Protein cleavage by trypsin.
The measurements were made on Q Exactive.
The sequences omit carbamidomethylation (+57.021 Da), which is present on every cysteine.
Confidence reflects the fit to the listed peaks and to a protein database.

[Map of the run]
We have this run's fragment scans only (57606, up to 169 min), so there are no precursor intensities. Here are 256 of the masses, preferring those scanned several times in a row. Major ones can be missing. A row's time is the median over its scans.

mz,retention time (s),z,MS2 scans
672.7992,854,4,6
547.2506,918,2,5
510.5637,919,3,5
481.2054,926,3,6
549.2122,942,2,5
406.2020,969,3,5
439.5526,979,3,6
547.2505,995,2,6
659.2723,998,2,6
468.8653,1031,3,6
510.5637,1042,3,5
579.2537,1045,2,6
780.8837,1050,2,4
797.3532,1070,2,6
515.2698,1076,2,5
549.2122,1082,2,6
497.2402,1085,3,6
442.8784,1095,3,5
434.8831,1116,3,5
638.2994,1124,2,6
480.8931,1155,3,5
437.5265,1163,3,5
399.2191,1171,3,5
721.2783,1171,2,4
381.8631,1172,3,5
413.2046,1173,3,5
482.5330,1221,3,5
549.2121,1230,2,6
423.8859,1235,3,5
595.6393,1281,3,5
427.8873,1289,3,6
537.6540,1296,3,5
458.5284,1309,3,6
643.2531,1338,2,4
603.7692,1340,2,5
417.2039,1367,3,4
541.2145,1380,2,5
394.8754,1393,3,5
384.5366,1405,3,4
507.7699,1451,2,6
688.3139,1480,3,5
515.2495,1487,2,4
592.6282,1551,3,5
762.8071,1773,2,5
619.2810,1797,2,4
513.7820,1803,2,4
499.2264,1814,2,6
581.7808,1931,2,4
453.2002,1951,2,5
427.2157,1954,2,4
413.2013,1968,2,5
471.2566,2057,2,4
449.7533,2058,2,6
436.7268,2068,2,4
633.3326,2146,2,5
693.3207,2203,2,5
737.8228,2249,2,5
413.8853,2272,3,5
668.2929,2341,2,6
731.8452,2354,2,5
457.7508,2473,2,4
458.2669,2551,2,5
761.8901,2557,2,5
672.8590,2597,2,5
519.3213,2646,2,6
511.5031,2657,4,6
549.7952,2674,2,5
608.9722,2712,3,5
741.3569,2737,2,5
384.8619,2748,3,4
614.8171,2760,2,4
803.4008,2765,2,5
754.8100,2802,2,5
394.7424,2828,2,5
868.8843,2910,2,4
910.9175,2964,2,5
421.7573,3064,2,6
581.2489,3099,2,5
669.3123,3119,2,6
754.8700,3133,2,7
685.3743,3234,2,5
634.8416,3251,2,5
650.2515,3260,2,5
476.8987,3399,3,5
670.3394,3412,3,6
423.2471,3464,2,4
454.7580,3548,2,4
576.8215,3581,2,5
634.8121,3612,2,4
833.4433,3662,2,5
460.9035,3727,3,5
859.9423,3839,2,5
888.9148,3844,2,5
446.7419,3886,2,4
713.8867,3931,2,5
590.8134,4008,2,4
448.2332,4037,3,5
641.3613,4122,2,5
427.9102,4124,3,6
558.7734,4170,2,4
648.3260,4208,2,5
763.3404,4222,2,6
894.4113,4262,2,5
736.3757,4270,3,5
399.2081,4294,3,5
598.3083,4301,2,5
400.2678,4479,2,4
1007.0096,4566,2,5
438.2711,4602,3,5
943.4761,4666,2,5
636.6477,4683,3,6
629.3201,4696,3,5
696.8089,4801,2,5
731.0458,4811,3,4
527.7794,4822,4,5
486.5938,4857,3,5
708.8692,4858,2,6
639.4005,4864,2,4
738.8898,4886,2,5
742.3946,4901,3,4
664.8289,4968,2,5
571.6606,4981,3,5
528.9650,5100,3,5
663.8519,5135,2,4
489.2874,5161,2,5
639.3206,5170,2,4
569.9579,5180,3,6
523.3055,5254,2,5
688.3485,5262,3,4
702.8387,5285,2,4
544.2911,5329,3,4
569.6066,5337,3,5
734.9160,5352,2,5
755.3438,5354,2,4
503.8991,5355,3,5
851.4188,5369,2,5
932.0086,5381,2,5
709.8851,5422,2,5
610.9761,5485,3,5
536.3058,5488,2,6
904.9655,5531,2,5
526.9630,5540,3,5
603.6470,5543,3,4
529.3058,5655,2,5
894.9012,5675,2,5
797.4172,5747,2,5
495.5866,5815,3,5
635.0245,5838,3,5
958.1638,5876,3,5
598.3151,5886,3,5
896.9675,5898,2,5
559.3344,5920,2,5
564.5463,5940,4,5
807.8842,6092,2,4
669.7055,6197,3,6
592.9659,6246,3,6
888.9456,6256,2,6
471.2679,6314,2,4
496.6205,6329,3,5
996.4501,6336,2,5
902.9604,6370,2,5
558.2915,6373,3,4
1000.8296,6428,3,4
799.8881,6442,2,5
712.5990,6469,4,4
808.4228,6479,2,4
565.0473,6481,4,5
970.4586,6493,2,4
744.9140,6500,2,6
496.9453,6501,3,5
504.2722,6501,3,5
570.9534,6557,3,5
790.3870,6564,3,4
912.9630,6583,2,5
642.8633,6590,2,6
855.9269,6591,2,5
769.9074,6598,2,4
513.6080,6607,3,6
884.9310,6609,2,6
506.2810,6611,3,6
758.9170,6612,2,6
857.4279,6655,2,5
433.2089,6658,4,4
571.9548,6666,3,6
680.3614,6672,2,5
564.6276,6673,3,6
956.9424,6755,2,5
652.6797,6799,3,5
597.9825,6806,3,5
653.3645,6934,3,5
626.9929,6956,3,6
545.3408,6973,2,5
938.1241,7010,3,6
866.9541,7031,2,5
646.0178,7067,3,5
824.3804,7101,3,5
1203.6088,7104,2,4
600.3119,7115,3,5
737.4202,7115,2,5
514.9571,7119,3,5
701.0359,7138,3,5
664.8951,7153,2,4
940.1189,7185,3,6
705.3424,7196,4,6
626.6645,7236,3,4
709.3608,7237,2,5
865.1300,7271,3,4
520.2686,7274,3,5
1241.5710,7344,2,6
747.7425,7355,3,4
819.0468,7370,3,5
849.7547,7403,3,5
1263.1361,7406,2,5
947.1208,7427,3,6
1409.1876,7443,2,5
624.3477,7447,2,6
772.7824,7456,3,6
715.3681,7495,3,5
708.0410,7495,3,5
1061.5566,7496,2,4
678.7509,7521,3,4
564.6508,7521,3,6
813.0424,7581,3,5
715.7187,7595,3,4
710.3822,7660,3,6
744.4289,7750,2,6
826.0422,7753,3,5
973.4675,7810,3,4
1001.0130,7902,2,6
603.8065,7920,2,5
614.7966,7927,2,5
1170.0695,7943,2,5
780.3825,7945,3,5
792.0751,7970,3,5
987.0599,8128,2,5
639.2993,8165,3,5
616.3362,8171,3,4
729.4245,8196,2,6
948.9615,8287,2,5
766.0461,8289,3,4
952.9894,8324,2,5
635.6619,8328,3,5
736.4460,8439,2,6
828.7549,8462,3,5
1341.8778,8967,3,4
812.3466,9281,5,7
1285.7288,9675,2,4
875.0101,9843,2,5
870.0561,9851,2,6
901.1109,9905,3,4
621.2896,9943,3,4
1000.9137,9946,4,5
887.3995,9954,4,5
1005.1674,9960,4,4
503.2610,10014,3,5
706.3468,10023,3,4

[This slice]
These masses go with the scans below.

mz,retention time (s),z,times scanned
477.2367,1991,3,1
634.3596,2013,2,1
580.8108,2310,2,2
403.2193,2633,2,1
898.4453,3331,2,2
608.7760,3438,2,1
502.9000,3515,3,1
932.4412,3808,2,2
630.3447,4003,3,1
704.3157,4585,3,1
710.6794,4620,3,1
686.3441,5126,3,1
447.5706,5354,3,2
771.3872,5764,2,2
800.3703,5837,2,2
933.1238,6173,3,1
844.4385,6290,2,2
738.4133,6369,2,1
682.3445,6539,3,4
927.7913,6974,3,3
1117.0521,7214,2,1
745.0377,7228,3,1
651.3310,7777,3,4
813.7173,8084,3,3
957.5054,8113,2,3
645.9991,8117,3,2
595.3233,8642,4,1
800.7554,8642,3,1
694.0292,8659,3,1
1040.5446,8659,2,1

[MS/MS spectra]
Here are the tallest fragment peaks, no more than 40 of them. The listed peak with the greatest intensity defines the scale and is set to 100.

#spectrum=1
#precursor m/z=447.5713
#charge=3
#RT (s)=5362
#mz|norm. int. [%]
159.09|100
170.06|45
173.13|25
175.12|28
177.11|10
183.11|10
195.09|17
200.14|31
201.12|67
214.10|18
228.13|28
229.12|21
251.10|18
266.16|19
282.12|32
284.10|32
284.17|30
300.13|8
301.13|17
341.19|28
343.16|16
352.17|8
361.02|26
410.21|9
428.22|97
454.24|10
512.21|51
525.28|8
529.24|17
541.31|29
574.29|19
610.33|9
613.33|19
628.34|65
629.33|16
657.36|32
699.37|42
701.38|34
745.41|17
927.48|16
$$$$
Peak identities:
284.17	y2
341.19	y3
428.22	y4
541.31	y5
628.34	y6
699.37	y7
927.48	y9
301.13	b2
529.24	b4
266.16	y2-H2O
410.21	y4-H2O
610.33	y6-H2O
284.10	b2-NH3
512.21	b4-NH3
173.13	internal SI-CO
183.11	internal SI-H2O
195.09	internal GH
200.14	internal NL-CO
201.12	internal SI
228.13	internal NL
229.12	internal LD
282.12	internal SGH
343.16	internal NLD
159.09	immonium W
Best match: WNLDLASISGHK (near certain)

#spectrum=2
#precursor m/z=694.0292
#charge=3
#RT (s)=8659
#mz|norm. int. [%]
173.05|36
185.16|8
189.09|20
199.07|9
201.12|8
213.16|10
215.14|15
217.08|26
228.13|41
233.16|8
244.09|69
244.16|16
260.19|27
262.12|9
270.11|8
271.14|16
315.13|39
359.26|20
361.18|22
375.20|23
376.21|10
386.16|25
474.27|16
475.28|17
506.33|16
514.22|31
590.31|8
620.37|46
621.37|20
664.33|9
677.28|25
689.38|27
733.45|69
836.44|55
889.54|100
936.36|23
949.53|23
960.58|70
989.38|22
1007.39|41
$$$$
Peak identities:
260.19	y2
359.26	y3
506.33	y4
620.37	y5
733.45	y6
889.54	y8
960.58	y9
173.05	b2
244.09	b3
315.13	b4
386.16	b5
514.22	b6
677.28	b7
936.36	b10
1007.39	b11
989.38	b11-H2O
185.16	internal VL-CO
213.16	internal VL
228.13	internal LN
262.12	internal NF
271.14	internal AAQ
361.18	internal NFV
375.20	internal LNF
474.27	internal VLNF
Best match: DGAAAQYGSDAIAGVLNFVLK (near certain)

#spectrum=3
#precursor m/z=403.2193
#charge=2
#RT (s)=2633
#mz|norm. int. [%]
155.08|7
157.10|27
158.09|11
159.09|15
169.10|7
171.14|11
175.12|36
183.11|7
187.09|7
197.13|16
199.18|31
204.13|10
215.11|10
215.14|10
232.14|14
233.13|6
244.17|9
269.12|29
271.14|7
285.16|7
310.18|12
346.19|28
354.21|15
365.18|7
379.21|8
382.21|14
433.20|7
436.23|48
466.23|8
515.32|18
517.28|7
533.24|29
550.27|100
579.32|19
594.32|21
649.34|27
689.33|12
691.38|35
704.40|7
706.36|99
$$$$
Peak identities:
175.12	y1
232.14	y2
379.21	y3
436.23	y4
550.27	y5
649.34	y6
706.36	y7
157.10	b2
158.09	y1-NH3
215.11	y2-NH3
533.24	y5-NH3
689.33	y7-NH3
271.14	internal GVN
Best match: VGVNGFGR (near certain)

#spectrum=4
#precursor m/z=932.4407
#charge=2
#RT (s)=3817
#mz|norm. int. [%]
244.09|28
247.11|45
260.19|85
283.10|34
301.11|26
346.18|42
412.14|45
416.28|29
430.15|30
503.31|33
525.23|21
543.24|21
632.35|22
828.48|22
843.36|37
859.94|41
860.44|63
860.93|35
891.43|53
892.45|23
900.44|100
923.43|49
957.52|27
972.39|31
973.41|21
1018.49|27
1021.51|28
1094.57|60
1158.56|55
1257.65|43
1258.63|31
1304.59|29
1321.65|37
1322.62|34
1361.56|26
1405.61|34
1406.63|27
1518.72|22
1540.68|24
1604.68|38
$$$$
Peak identities: -
Best match: not identified

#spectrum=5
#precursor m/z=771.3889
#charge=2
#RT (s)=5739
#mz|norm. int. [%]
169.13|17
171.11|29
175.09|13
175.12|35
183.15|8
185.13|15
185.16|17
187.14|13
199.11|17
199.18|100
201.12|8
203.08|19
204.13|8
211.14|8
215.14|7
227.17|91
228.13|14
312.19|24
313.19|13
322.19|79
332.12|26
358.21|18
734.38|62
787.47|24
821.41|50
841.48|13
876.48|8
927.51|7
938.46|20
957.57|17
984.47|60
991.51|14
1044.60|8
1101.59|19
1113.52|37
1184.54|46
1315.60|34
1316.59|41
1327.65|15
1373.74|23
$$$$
Peak identities:
175.12	y1
322.19	y2
734.38	y6
821.41	y7
984.47	y8
1113.52	y9
1184.54	y10
1315.60	y11
227.17	b2
358.21	b3
199.18	a2
175.09	internal MA-CO
201.12	internal VT
203.08	internal MA
332.12	internal MAE
1316.59	y11 M+1
Best match: LIMAEYSPVTDFR (near certain)

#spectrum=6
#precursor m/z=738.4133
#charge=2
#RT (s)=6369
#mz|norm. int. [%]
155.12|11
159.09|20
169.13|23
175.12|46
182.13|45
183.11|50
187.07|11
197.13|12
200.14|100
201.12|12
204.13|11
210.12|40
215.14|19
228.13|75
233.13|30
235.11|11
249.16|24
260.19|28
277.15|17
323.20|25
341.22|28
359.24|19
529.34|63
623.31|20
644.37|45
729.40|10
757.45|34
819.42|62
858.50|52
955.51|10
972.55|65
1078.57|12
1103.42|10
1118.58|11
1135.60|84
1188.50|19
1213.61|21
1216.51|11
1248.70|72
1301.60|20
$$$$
Peak identities:
175.12	y1
359.24	y3
529.34	y5
644.37	y6
757.45	y7
858.50	y8
972.55	y9
1135.60	y10
1248.70	y11
228.13	b2
341.22	b3
955.51	y9-NH3
1118.58	y10-NH3
210.12	b2-H2O
323.20	b3-H2O
200.14	a2
729.40	prec-H2O 2+
187.07	internal DA
197.13	internal TI-H2O
215.14	internal TI
249.16	internal LY-CO
277.15	internal LY
Best match: QVLYNTIDAVLAR (near certain)

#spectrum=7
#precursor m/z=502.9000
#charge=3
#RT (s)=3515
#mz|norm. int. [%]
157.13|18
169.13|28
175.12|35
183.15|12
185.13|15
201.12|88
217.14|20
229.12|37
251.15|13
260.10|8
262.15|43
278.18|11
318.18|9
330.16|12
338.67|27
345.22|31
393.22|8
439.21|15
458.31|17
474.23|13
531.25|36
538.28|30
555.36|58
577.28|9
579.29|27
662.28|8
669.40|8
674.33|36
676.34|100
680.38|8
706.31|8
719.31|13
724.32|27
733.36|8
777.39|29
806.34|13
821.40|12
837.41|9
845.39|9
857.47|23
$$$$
Peak identities:
175.12	y1
262.15	y2
474.23	y4
531.25	y5
662.28	y6
719.31	y7
806.34	y8
251.15	b2
439.21	b4
538.28	b5
845.39	b8
Best match: HIGMVYSGMGPDSR (near certain)

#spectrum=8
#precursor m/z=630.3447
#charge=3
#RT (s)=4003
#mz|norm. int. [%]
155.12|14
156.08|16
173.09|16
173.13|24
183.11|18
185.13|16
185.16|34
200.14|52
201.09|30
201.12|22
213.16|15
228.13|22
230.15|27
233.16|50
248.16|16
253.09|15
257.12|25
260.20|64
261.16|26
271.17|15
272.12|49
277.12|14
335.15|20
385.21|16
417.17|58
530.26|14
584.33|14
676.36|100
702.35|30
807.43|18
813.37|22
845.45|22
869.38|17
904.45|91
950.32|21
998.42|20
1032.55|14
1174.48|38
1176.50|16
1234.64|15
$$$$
Peak identities: -
Best match: no confident match

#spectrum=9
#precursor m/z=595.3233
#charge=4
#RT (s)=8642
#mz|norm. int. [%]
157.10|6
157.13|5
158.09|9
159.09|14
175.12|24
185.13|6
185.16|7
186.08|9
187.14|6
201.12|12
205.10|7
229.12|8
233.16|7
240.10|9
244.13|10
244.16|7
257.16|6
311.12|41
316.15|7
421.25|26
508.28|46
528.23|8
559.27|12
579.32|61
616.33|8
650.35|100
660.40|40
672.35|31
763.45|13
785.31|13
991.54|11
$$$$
Peak identities:
175.12	y1
421.25	y3
508.28	y4
579.32	y5
650.35	y6
763.45	y7
991.54	y9
244.13	b2
559.27	b5
672.35	b6
616.33	b11 2+
158.09	y1-NH3
257.16	y2-NH3
157.10	internal GV
157.13	internal IA-CO
185.13	internal IA
186.08	internal QG
201.12	internal DL-CO
205.10	internal FG
229.12	internal DL
316.15	internal SDL
Best match: DKSDLIFGVQQGVDLIAASFVR (near certain)

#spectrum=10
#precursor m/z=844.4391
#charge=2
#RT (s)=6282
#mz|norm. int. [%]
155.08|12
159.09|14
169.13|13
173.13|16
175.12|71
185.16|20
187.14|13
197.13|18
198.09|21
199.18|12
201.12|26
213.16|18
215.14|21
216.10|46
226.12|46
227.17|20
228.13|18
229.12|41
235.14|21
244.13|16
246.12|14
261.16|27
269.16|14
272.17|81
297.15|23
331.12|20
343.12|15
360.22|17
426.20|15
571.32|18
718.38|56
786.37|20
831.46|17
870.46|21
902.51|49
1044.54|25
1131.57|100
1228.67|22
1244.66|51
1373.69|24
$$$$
Peak identities: -
Best match: not identified

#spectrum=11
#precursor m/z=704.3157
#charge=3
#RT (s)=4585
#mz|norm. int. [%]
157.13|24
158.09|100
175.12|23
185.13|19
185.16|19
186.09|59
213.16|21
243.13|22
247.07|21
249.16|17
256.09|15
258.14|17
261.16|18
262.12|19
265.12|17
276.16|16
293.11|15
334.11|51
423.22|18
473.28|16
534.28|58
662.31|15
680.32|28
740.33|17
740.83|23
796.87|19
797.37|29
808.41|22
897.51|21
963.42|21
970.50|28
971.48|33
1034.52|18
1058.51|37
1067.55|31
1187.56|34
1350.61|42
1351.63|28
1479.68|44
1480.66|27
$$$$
Peak identities: -
Best match: unidentified

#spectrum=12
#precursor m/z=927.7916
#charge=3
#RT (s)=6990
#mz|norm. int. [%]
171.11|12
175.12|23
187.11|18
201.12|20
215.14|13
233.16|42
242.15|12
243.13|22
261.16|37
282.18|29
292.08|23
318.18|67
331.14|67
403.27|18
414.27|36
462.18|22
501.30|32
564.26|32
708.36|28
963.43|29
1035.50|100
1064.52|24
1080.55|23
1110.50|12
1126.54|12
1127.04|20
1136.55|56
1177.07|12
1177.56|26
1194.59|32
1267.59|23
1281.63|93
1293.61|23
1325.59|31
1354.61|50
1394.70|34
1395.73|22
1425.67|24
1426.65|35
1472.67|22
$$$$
Peak identities:
414.27	y4
501.30	y5
1126.54	y21 2+
1177.07	y22 2+
187.11	b2
242.15	y5-H2O 2+
282.18	b3-H2O
1293.61	b13-H2O
1127.04	y21 2+ M+1
Best match: VSLETGMTQLGGHCIYYALADSPLGK (toss-up)

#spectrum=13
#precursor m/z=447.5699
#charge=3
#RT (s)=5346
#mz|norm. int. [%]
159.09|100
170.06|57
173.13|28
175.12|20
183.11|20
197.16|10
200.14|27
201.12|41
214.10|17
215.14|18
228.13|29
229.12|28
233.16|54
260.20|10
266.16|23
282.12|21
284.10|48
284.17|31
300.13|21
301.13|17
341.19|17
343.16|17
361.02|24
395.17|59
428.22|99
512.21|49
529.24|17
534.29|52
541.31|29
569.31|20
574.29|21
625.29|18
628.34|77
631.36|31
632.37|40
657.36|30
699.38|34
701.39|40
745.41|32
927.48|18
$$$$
The same precursor as scan 1 and at about the same time. The peaks in common include that scan's b4, y2, y3, y4, y5, y6, y7 and y9.
Peak identities:
284.17	y2
341.19	y3
428.22	y4
541.31	y5
628.34	y6
699.38	y7
927.48	y9
301.13	b2
529.24	b4
266.16	y2-H2O
284.10	b2-NH3
512.21	b4-NH3
625.29	b5-NH3
173.13	internal SI-CO
183.11	internal SI-H2O
200.14	internal NL-CO
201.12	internal SI
228.13	internal NL
229.12	internal LD
282.12	internal SGH
343.16	internal NLD
159.09	immonium W
Best match: WNLDLASISGHK (near certain)

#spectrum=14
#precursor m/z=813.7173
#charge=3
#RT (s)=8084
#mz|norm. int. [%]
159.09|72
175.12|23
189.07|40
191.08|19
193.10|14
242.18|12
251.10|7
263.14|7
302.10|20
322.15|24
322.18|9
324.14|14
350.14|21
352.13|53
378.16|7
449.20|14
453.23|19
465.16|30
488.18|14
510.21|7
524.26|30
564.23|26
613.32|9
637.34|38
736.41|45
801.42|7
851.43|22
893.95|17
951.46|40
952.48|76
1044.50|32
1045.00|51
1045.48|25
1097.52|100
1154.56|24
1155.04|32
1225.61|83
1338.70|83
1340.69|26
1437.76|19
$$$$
Peak identities: -
Best match: no reliable match

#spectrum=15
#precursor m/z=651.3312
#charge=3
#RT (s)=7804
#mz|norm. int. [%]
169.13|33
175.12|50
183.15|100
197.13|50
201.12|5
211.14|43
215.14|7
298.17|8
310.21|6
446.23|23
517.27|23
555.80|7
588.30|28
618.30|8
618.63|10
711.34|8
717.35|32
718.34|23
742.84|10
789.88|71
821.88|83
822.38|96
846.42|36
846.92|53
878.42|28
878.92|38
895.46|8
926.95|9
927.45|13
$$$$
Peak identities:
175.12	y1
446.23	y4
517.27	y5
588.30	y6
717.35	y7
742.84	y14 2+
821.88	y16 2+
878.42	y17 2+
926.95	y18 2+
618.30	y18 3+
197.13	b2
310.21	b3
789.88	y16-CH4SO 2+
846.42	y17-CH4SO 2+
169.13	a2
183.15	internal PI-CO
201.12	internal IS
211.14	internal PI
298.17	internal PIS
618.63	y18 3+ M+1
822.38	y16 2+ M+1
846.92	y17-CH4SO 2+ M+1
878.92	y17 2+ M+1
927.45	y18 2+ M+1
Best match: VPISASDVAM(ox)LLEAAGVDR, carrying a sodium ion in place of a proton (+21.982 Da) at an undetermined site (very likely)

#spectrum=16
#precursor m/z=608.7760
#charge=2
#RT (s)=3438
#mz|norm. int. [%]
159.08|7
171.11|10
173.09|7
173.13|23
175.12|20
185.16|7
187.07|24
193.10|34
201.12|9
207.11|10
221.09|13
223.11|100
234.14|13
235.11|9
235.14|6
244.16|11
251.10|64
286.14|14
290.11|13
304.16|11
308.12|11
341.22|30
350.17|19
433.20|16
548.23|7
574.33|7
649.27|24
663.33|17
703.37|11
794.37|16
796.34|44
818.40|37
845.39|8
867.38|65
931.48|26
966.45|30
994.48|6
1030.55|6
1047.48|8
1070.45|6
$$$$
Peak identities:
175.12	y1
304.16	y2
433.20	y3
548.23	y4
649.27	y5
796.34	y6
867.38	y7
966.45	y8
251.10	b2
350.17	b3
223.11	a2
171.11	internal VA
Best match: SYVAFTDEER (near certain)

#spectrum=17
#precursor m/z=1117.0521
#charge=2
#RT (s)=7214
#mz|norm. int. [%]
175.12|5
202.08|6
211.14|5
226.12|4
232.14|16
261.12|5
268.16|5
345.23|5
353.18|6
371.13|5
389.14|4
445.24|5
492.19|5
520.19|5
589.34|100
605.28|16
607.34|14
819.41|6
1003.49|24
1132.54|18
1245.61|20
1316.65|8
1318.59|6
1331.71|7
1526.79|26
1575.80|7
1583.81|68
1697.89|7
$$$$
Peak identities:
175.12	y1
232.14	y2
345.23	y3
589.34	y5
1003.49	y10
1132.54	y11
1245.61	y12
1316.65	y13
1526.79	y15
1583.81	y16
520.19	b5-NH3
202.08	internal SN
211.14	internal PL
268.16	internal IGP
Best match: FGMSNIGPLALEGQGGDPFLGR (very likely)

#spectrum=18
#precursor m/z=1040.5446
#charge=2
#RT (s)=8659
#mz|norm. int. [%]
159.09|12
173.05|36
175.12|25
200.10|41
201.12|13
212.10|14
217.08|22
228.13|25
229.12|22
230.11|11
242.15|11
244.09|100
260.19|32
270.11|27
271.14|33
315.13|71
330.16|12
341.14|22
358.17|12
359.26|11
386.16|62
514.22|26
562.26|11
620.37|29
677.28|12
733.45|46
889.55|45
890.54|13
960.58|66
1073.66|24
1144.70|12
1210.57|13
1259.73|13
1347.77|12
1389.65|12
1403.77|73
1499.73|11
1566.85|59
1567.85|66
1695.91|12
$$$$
The same neutral mass as scan 2, in a different charge state and at about the same time. Shared peaks include scan 2's b5, b6, b7, y2, y3, y5, y6 and y9.
Peak identities:
260.19	y2
359.26	y3
620.37	y5
733.45	y6
960.58	y9
1073.66	y10
1144.70	y11
1259.73	y12
1403.77	y14
1566.85	y15
173.05	b2
244.09	b3
315.13	b4
386.16	b5
514.22	b6
677.28	b7
358.17	a5
200.10	internal AQ
228.13	internal LN
242.15	internal IAG
271.14	internal AAQ
1567.85	y15 M+1
Best match: DGAAAQYGSDAIAGVLNFVLK (very likely)

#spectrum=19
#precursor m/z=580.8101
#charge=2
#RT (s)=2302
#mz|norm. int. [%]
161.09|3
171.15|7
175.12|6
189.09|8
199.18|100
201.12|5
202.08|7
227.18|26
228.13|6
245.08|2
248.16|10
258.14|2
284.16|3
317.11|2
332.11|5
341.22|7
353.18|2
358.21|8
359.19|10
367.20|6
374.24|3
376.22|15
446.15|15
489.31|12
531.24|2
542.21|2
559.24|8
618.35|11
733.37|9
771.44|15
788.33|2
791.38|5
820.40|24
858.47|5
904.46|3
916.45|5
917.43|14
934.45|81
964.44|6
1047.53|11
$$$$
Peak identities: -
Best match: unidentified

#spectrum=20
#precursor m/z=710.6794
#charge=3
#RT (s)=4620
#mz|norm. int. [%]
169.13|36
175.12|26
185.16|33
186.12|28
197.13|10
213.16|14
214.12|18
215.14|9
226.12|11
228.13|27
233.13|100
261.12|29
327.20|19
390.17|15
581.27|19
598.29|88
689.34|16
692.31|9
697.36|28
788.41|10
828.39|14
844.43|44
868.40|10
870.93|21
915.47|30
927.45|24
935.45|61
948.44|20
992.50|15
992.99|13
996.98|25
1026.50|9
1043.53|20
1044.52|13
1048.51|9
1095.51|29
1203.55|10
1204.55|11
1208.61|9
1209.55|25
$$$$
Peak identities: -
Best match: unassigned

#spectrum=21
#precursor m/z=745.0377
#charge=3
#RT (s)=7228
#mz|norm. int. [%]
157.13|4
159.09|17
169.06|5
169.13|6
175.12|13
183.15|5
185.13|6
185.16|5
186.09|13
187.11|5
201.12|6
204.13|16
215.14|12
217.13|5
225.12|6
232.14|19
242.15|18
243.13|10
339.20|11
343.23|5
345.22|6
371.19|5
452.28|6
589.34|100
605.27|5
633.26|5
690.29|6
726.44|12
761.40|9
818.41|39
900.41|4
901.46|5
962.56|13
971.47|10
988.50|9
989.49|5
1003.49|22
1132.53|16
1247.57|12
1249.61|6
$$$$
The same neutral mass as scan 17, at another charge and at about the same time. Shared peaks include scan 17's y1, y2, y3, y5, y10 and y11.
Peak identities:
175.12	y1
232.14	y2
345.22	y3
589.34	y5
761.40	y7
818.41	y8
1003.49	y10
1132.53	y11
988.50	b10
633.26	b6-NH3
690.29	b7-NH3
900.41	b9-NH3
971.47	b10-NH3
157.13	internal LA-CO
185.13	internal LA
186.09	internal GQ
215.14	internal LE-CO
225.12	internal LE-H2O
243.13	internal LE
339.20	internal GPLA
371.19	internal ALEG
Best match: FGMSNIGPLALEGQGGDPFLGR (very likely)

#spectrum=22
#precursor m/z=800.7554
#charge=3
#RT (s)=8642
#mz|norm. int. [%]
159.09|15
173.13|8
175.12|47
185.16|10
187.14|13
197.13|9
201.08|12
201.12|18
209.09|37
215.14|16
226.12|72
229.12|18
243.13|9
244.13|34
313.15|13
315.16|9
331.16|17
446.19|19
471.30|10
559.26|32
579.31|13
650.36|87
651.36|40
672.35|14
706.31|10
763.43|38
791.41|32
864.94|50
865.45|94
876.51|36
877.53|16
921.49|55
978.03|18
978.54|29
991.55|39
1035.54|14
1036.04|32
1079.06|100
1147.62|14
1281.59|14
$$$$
Relative to scan 9, this peptide measures about 21.98 Da heavier. The peaks in common include that scan's b2, b5, b6, y1, y5, y6 and y7.
Peak identities:
175.12	y1
579.31	y5
650.36	y6
763.43	y7
876.51	y8
791.41	y15 2+
864.94	y16 2+
921.49	y17 2+
978.03	y18 2+
1035.54	y19 2+
1079.06	y20 2+
244.13	b2
331.16	b3
446.19	b4
559.26	b5
672.35	b6
226.12	b2-H2O
313.15	b3-H2O
201.12	internal DL-CO
229.12	internal DL
865.45	y16 2+ M+1
978.54	y18 2+ M+1
1036.04	y19 2+ M+1
Best match: DKSDLIFGVQQGVDLIAASFVR plus a sodium ion in place of a proton (+21.982 Da), site not determined (very likely)

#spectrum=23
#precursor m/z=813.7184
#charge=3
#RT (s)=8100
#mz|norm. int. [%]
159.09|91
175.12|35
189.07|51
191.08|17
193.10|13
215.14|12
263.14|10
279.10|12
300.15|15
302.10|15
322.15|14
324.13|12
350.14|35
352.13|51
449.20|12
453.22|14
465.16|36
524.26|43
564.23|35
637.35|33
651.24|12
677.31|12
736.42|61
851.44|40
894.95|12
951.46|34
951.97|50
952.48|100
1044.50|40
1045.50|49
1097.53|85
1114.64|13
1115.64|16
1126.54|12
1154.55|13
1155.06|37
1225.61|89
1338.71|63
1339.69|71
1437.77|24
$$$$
Peak identities: -
Best match: unidentified

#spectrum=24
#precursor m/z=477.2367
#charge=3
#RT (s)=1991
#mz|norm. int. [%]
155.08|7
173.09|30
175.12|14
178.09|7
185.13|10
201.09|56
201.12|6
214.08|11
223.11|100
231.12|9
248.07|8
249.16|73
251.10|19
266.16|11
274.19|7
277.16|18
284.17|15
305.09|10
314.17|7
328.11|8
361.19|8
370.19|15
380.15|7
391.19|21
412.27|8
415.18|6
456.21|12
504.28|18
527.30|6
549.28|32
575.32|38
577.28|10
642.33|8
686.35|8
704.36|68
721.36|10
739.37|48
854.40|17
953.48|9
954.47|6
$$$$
Peak identities: -
Best match: no peptide assigned

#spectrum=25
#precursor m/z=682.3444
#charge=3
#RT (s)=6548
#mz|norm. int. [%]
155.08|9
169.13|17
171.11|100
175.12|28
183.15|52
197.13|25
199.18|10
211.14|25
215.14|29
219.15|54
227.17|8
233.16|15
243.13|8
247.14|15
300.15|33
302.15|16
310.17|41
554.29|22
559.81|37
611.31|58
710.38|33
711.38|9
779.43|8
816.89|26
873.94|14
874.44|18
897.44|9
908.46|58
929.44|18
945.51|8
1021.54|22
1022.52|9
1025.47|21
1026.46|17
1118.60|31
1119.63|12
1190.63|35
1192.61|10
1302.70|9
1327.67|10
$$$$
Peak identities:
310.17	y2
554.29	y4
611.31	y5
710.38	y6
1327.67	y11
816.89	y14 2+
171.11	b2
300.15	b3
929.44	y16-NH3 2+
302.15	internal GPF
Best match: GLEIGM(ox)THGYFLVGPFYK (near certain)

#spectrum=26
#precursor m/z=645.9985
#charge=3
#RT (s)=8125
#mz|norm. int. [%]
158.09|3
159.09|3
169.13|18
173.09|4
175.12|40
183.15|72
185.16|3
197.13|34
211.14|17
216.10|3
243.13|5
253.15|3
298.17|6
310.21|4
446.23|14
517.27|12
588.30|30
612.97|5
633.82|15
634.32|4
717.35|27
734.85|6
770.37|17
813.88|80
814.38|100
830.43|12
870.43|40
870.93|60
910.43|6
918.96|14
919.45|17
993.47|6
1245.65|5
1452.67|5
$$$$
Compared with scan 15, this peptide measures about 16.00 Da lighter. The peaks in common include scan 15's b2, b3, y1, y4, y5, y6 and y7. Moved by the same mass, divided by the ion's charge: scan 15's y14 2+ to 734.85, y16 2+ to 813.88, y17 2+ to 870.43, y18 2+ to 918.96, y18 3+ to 612.97.
Peak identities:
175.12	y1
446.23	y4
517.27	y5
588.30	y6
717.35	y7
830.43	y8
734.85	y14 2+
770.37	y15 2+
813.88	y16 2+
870.43	y17 2+
918.96	y18 2+
612.97	y18 3+
197.13	b2
310.21	b3
993.47	b10
158.09	y1-NH3
910.43	y18-NH3 2+
169.13	a2
183.15	internal PI-CO
211.14	internal PI
243.13	internal LE
298.17	internal PIS
814.38	y16 2+ M+1
870.93	y17 2+ M+1
919.45	y18 2+ M+1
Best match: VPISASDVAMLLEAAGVDR with a sodium ion in place of a proton (+21.982 Da); the site is not settled (very likely)

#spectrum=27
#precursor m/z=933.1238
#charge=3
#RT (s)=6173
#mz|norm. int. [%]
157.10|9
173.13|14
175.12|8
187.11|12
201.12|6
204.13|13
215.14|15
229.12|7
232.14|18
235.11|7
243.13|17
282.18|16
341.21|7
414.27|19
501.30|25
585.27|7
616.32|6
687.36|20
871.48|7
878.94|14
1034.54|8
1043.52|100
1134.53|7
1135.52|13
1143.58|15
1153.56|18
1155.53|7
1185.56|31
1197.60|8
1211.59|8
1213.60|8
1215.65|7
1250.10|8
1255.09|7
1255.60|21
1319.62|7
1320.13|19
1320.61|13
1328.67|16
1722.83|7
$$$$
Peak identities:
204.13	y2
414.27	y4
501.30	y5
616.32	y6
687.36	y7
871.48	y9
1034.54	y10
1197.60	y11
1134.53	y21 2+
187.11	b2
282.18	b3-H2O
Best match: VSLETGM(ox)TQLGGHCIYYALADSPLGK (very likely)

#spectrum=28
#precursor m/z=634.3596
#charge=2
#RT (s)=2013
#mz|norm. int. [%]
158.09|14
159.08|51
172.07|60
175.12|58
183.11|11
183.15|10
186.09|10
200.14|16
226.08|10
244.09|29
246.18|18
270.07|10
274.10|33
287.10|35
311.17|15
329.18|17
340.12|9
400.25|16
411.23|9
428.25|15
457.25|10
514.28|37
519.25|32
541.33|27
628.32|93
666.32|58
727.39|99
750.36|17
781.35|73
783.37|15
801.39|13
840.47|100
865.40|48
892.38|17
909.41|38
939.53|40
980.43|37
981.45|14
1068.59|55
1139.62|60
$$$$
Peak identities:
175.12	y1
457.25	y5
514.28	y6
628.32	y7
727.39	y8
840.47	y9
939.53	y10
1068.59	y11
1139.62	y12
200.14	b2
329.18	b3
428.25	b4
541.33	b5
158.09	y1-NH3
183.11	b2-NH3
311.17	b3-H2O
411.23	b4-NH3
400.25	a4
172.07	internal NG
186.09	internal GAG
Best match: KAEVLVNGPGAGR (near certain)

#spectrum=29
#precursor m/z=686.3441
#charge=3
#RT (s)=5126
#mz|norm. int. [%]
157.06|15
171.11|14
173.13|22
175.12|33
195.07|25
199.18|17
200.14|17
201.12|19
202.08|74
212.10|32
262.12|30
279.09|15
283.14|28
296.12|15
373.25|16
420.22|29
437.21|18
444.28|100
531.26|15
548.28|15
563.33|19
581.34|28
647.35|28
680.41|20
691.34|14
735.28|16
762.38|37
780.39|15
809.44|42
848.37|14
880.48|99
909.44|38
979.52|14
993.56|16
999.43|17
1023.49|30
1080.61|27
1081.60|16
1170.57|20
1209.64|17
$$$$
Peak identities:
444.28	y4
581.34	y5
680.41	y6
809.44	y7
880.48	y8
993.56	y9
1080.61	y10
1209.64	y11
212.10	b2
735.28	b7
848.37	b8
563.33	y5-H2O
195.07	b2-NH3
296.12	b3-NH3
171.11	internal GL
173.13	internal SI-CO
201.12	internal SI
279.09	internal YD
437.21	internal AEVH
Best match: NPTSYDGLESIAEVHPSIK (near certain)

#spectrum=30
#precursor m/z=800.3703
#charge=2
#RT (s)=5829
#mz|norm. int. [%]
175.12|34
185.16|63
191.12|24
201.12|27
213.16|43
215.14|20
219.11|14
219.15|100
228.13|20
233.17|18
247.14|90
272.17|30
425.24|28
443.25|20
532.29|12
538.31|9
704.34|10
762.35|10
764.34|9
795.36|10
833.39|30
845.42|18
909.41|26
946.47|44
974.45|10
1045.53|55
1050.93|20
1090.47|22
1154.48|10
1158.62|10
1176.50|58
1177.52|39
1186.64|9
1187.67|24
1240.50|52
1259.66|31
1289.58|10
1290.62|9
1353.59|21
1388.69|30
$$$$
Peak identities:
175.12	y1
272.17	y2
532.29	y4
762.35	y6
909.41	y7
1240.50	y10
1353.59	y11
247.14	b2
974.45	y8-CH4SO
219.15	a2
Best match: VFISDEFDDLM(ox)PR (near certain)

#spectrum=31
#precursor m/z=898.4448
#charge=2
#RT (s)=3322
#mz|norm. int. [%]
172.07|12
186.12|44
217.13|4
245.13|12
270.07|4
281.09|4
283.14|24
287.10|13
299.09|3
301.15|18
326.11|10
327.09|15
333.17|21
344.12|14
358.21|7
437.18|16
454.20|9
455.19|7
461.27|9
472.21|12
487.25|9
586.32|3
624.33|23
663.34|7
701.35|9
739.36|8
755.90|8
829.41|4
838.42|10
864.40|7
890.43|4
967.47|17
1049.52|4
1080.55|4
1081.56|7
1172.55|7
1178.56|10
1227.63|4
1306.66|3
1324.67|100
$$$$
Peak identities: -
Best match: not identified

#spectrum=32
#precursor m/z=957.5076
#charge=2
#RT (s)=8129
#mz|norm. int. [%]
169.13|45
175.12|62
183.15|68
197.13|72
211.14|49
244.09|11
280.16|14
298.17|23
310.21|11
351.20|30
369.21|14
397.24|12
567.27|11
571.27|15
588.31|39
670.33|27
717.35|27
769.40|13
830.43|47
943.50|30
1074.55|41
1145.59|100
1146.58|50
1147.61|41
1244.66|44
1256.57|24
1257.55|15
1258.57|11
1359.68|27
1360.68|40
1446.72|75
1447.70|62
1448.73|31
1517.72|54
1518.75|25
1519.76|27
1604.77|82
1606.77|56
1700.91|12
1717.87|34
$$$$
Relative to scan 26, the neutral mass is about 21.97 Da lighter. Recurring here: scan 26's b2, b3, y1, y6, y7 and y8.
Peak identities:
175.12	y1
588.31	y6
717.35	y7
830.43	y8
943.50	y9
1074.55	y10
1145.59	y11
1244.66	y12
1359.68	y13
1446.72	y14
1604.77	y16
1717.87	y17
197.13	b2
310.21	b3
397.24	b4
670.33	b7
769.40	b8
571.27	y6-NH3
169.13	a2
183.15	internal PI-CO
211.14	internal PI
280.16	internal PIS-H2O
298.17	internal PIS
369.21	internal PISA
1360.68	y13 M+1
Best match: VPISASDVAMLLEAAGVDR (near certain)

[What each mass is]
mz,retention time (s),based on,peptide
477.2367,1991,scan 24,unknown
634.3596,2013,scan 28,KAEVLVNGPGAGR
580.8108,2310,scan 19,unknown
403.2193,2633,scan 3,VGVNGFGR
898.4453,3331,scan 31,unknown
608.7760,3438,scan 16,SYVAFTDEER
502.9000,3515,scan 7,HIGMVYSGMGPDSR
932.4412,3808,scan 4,unknown
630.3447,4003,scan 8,unknown
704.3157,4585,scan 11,unknown
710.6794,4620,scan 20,unknown
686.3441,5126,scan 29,NPTSYDGLESIAEVHPSIK
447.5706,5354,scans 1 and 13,WNLDLASISGHK
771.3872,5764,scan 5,LIMAEYSPVTDFR
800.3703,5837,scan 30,VFISDEFDDLM(ox)PR
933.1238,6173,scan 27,VSLETGM(ox)TQLGGHCIYYALADSPLGK
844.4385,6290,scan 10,unknown
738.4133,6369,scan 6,QVLYNTIDAVLAR
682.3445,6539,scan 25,GLEIGM(ox)THGYFLVGPFYK
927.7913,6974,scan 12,VSLETGMTQLGGHCIYYALADSPLGK (uncertain)
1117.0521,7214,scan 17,FGMSNIGPLALEGQGGDPFLGR
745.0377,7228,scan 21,FGMSNIGPLALEGQGGDPFLGR
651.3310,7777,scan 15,VPISASDVAM(ox)LLEAAGVDR + a sodium ion in place of a proton (+21.982 Da) (site open)
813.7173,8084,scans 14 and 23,unknown
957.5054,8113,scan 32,VPISASDVAMLLEAAGVDR
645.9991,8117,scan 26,"VPISASDVAMLLEAAGVDR plus a sodium ion in place of a proton (+21.982 Da), site not determined"
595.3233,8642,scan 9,DKSDLIFGVQQGVDLIAASFVR
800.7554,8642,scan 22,DKSDLIFGVQQGVDLIAASFVR + a sodium ion in place of a proton (+21.982 Da) (site open)
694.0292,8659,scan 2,DGAAAQYGSDAIAGVLNFVLK
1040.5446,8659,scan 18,DGAAAQYGSDAIAGVLNFVLK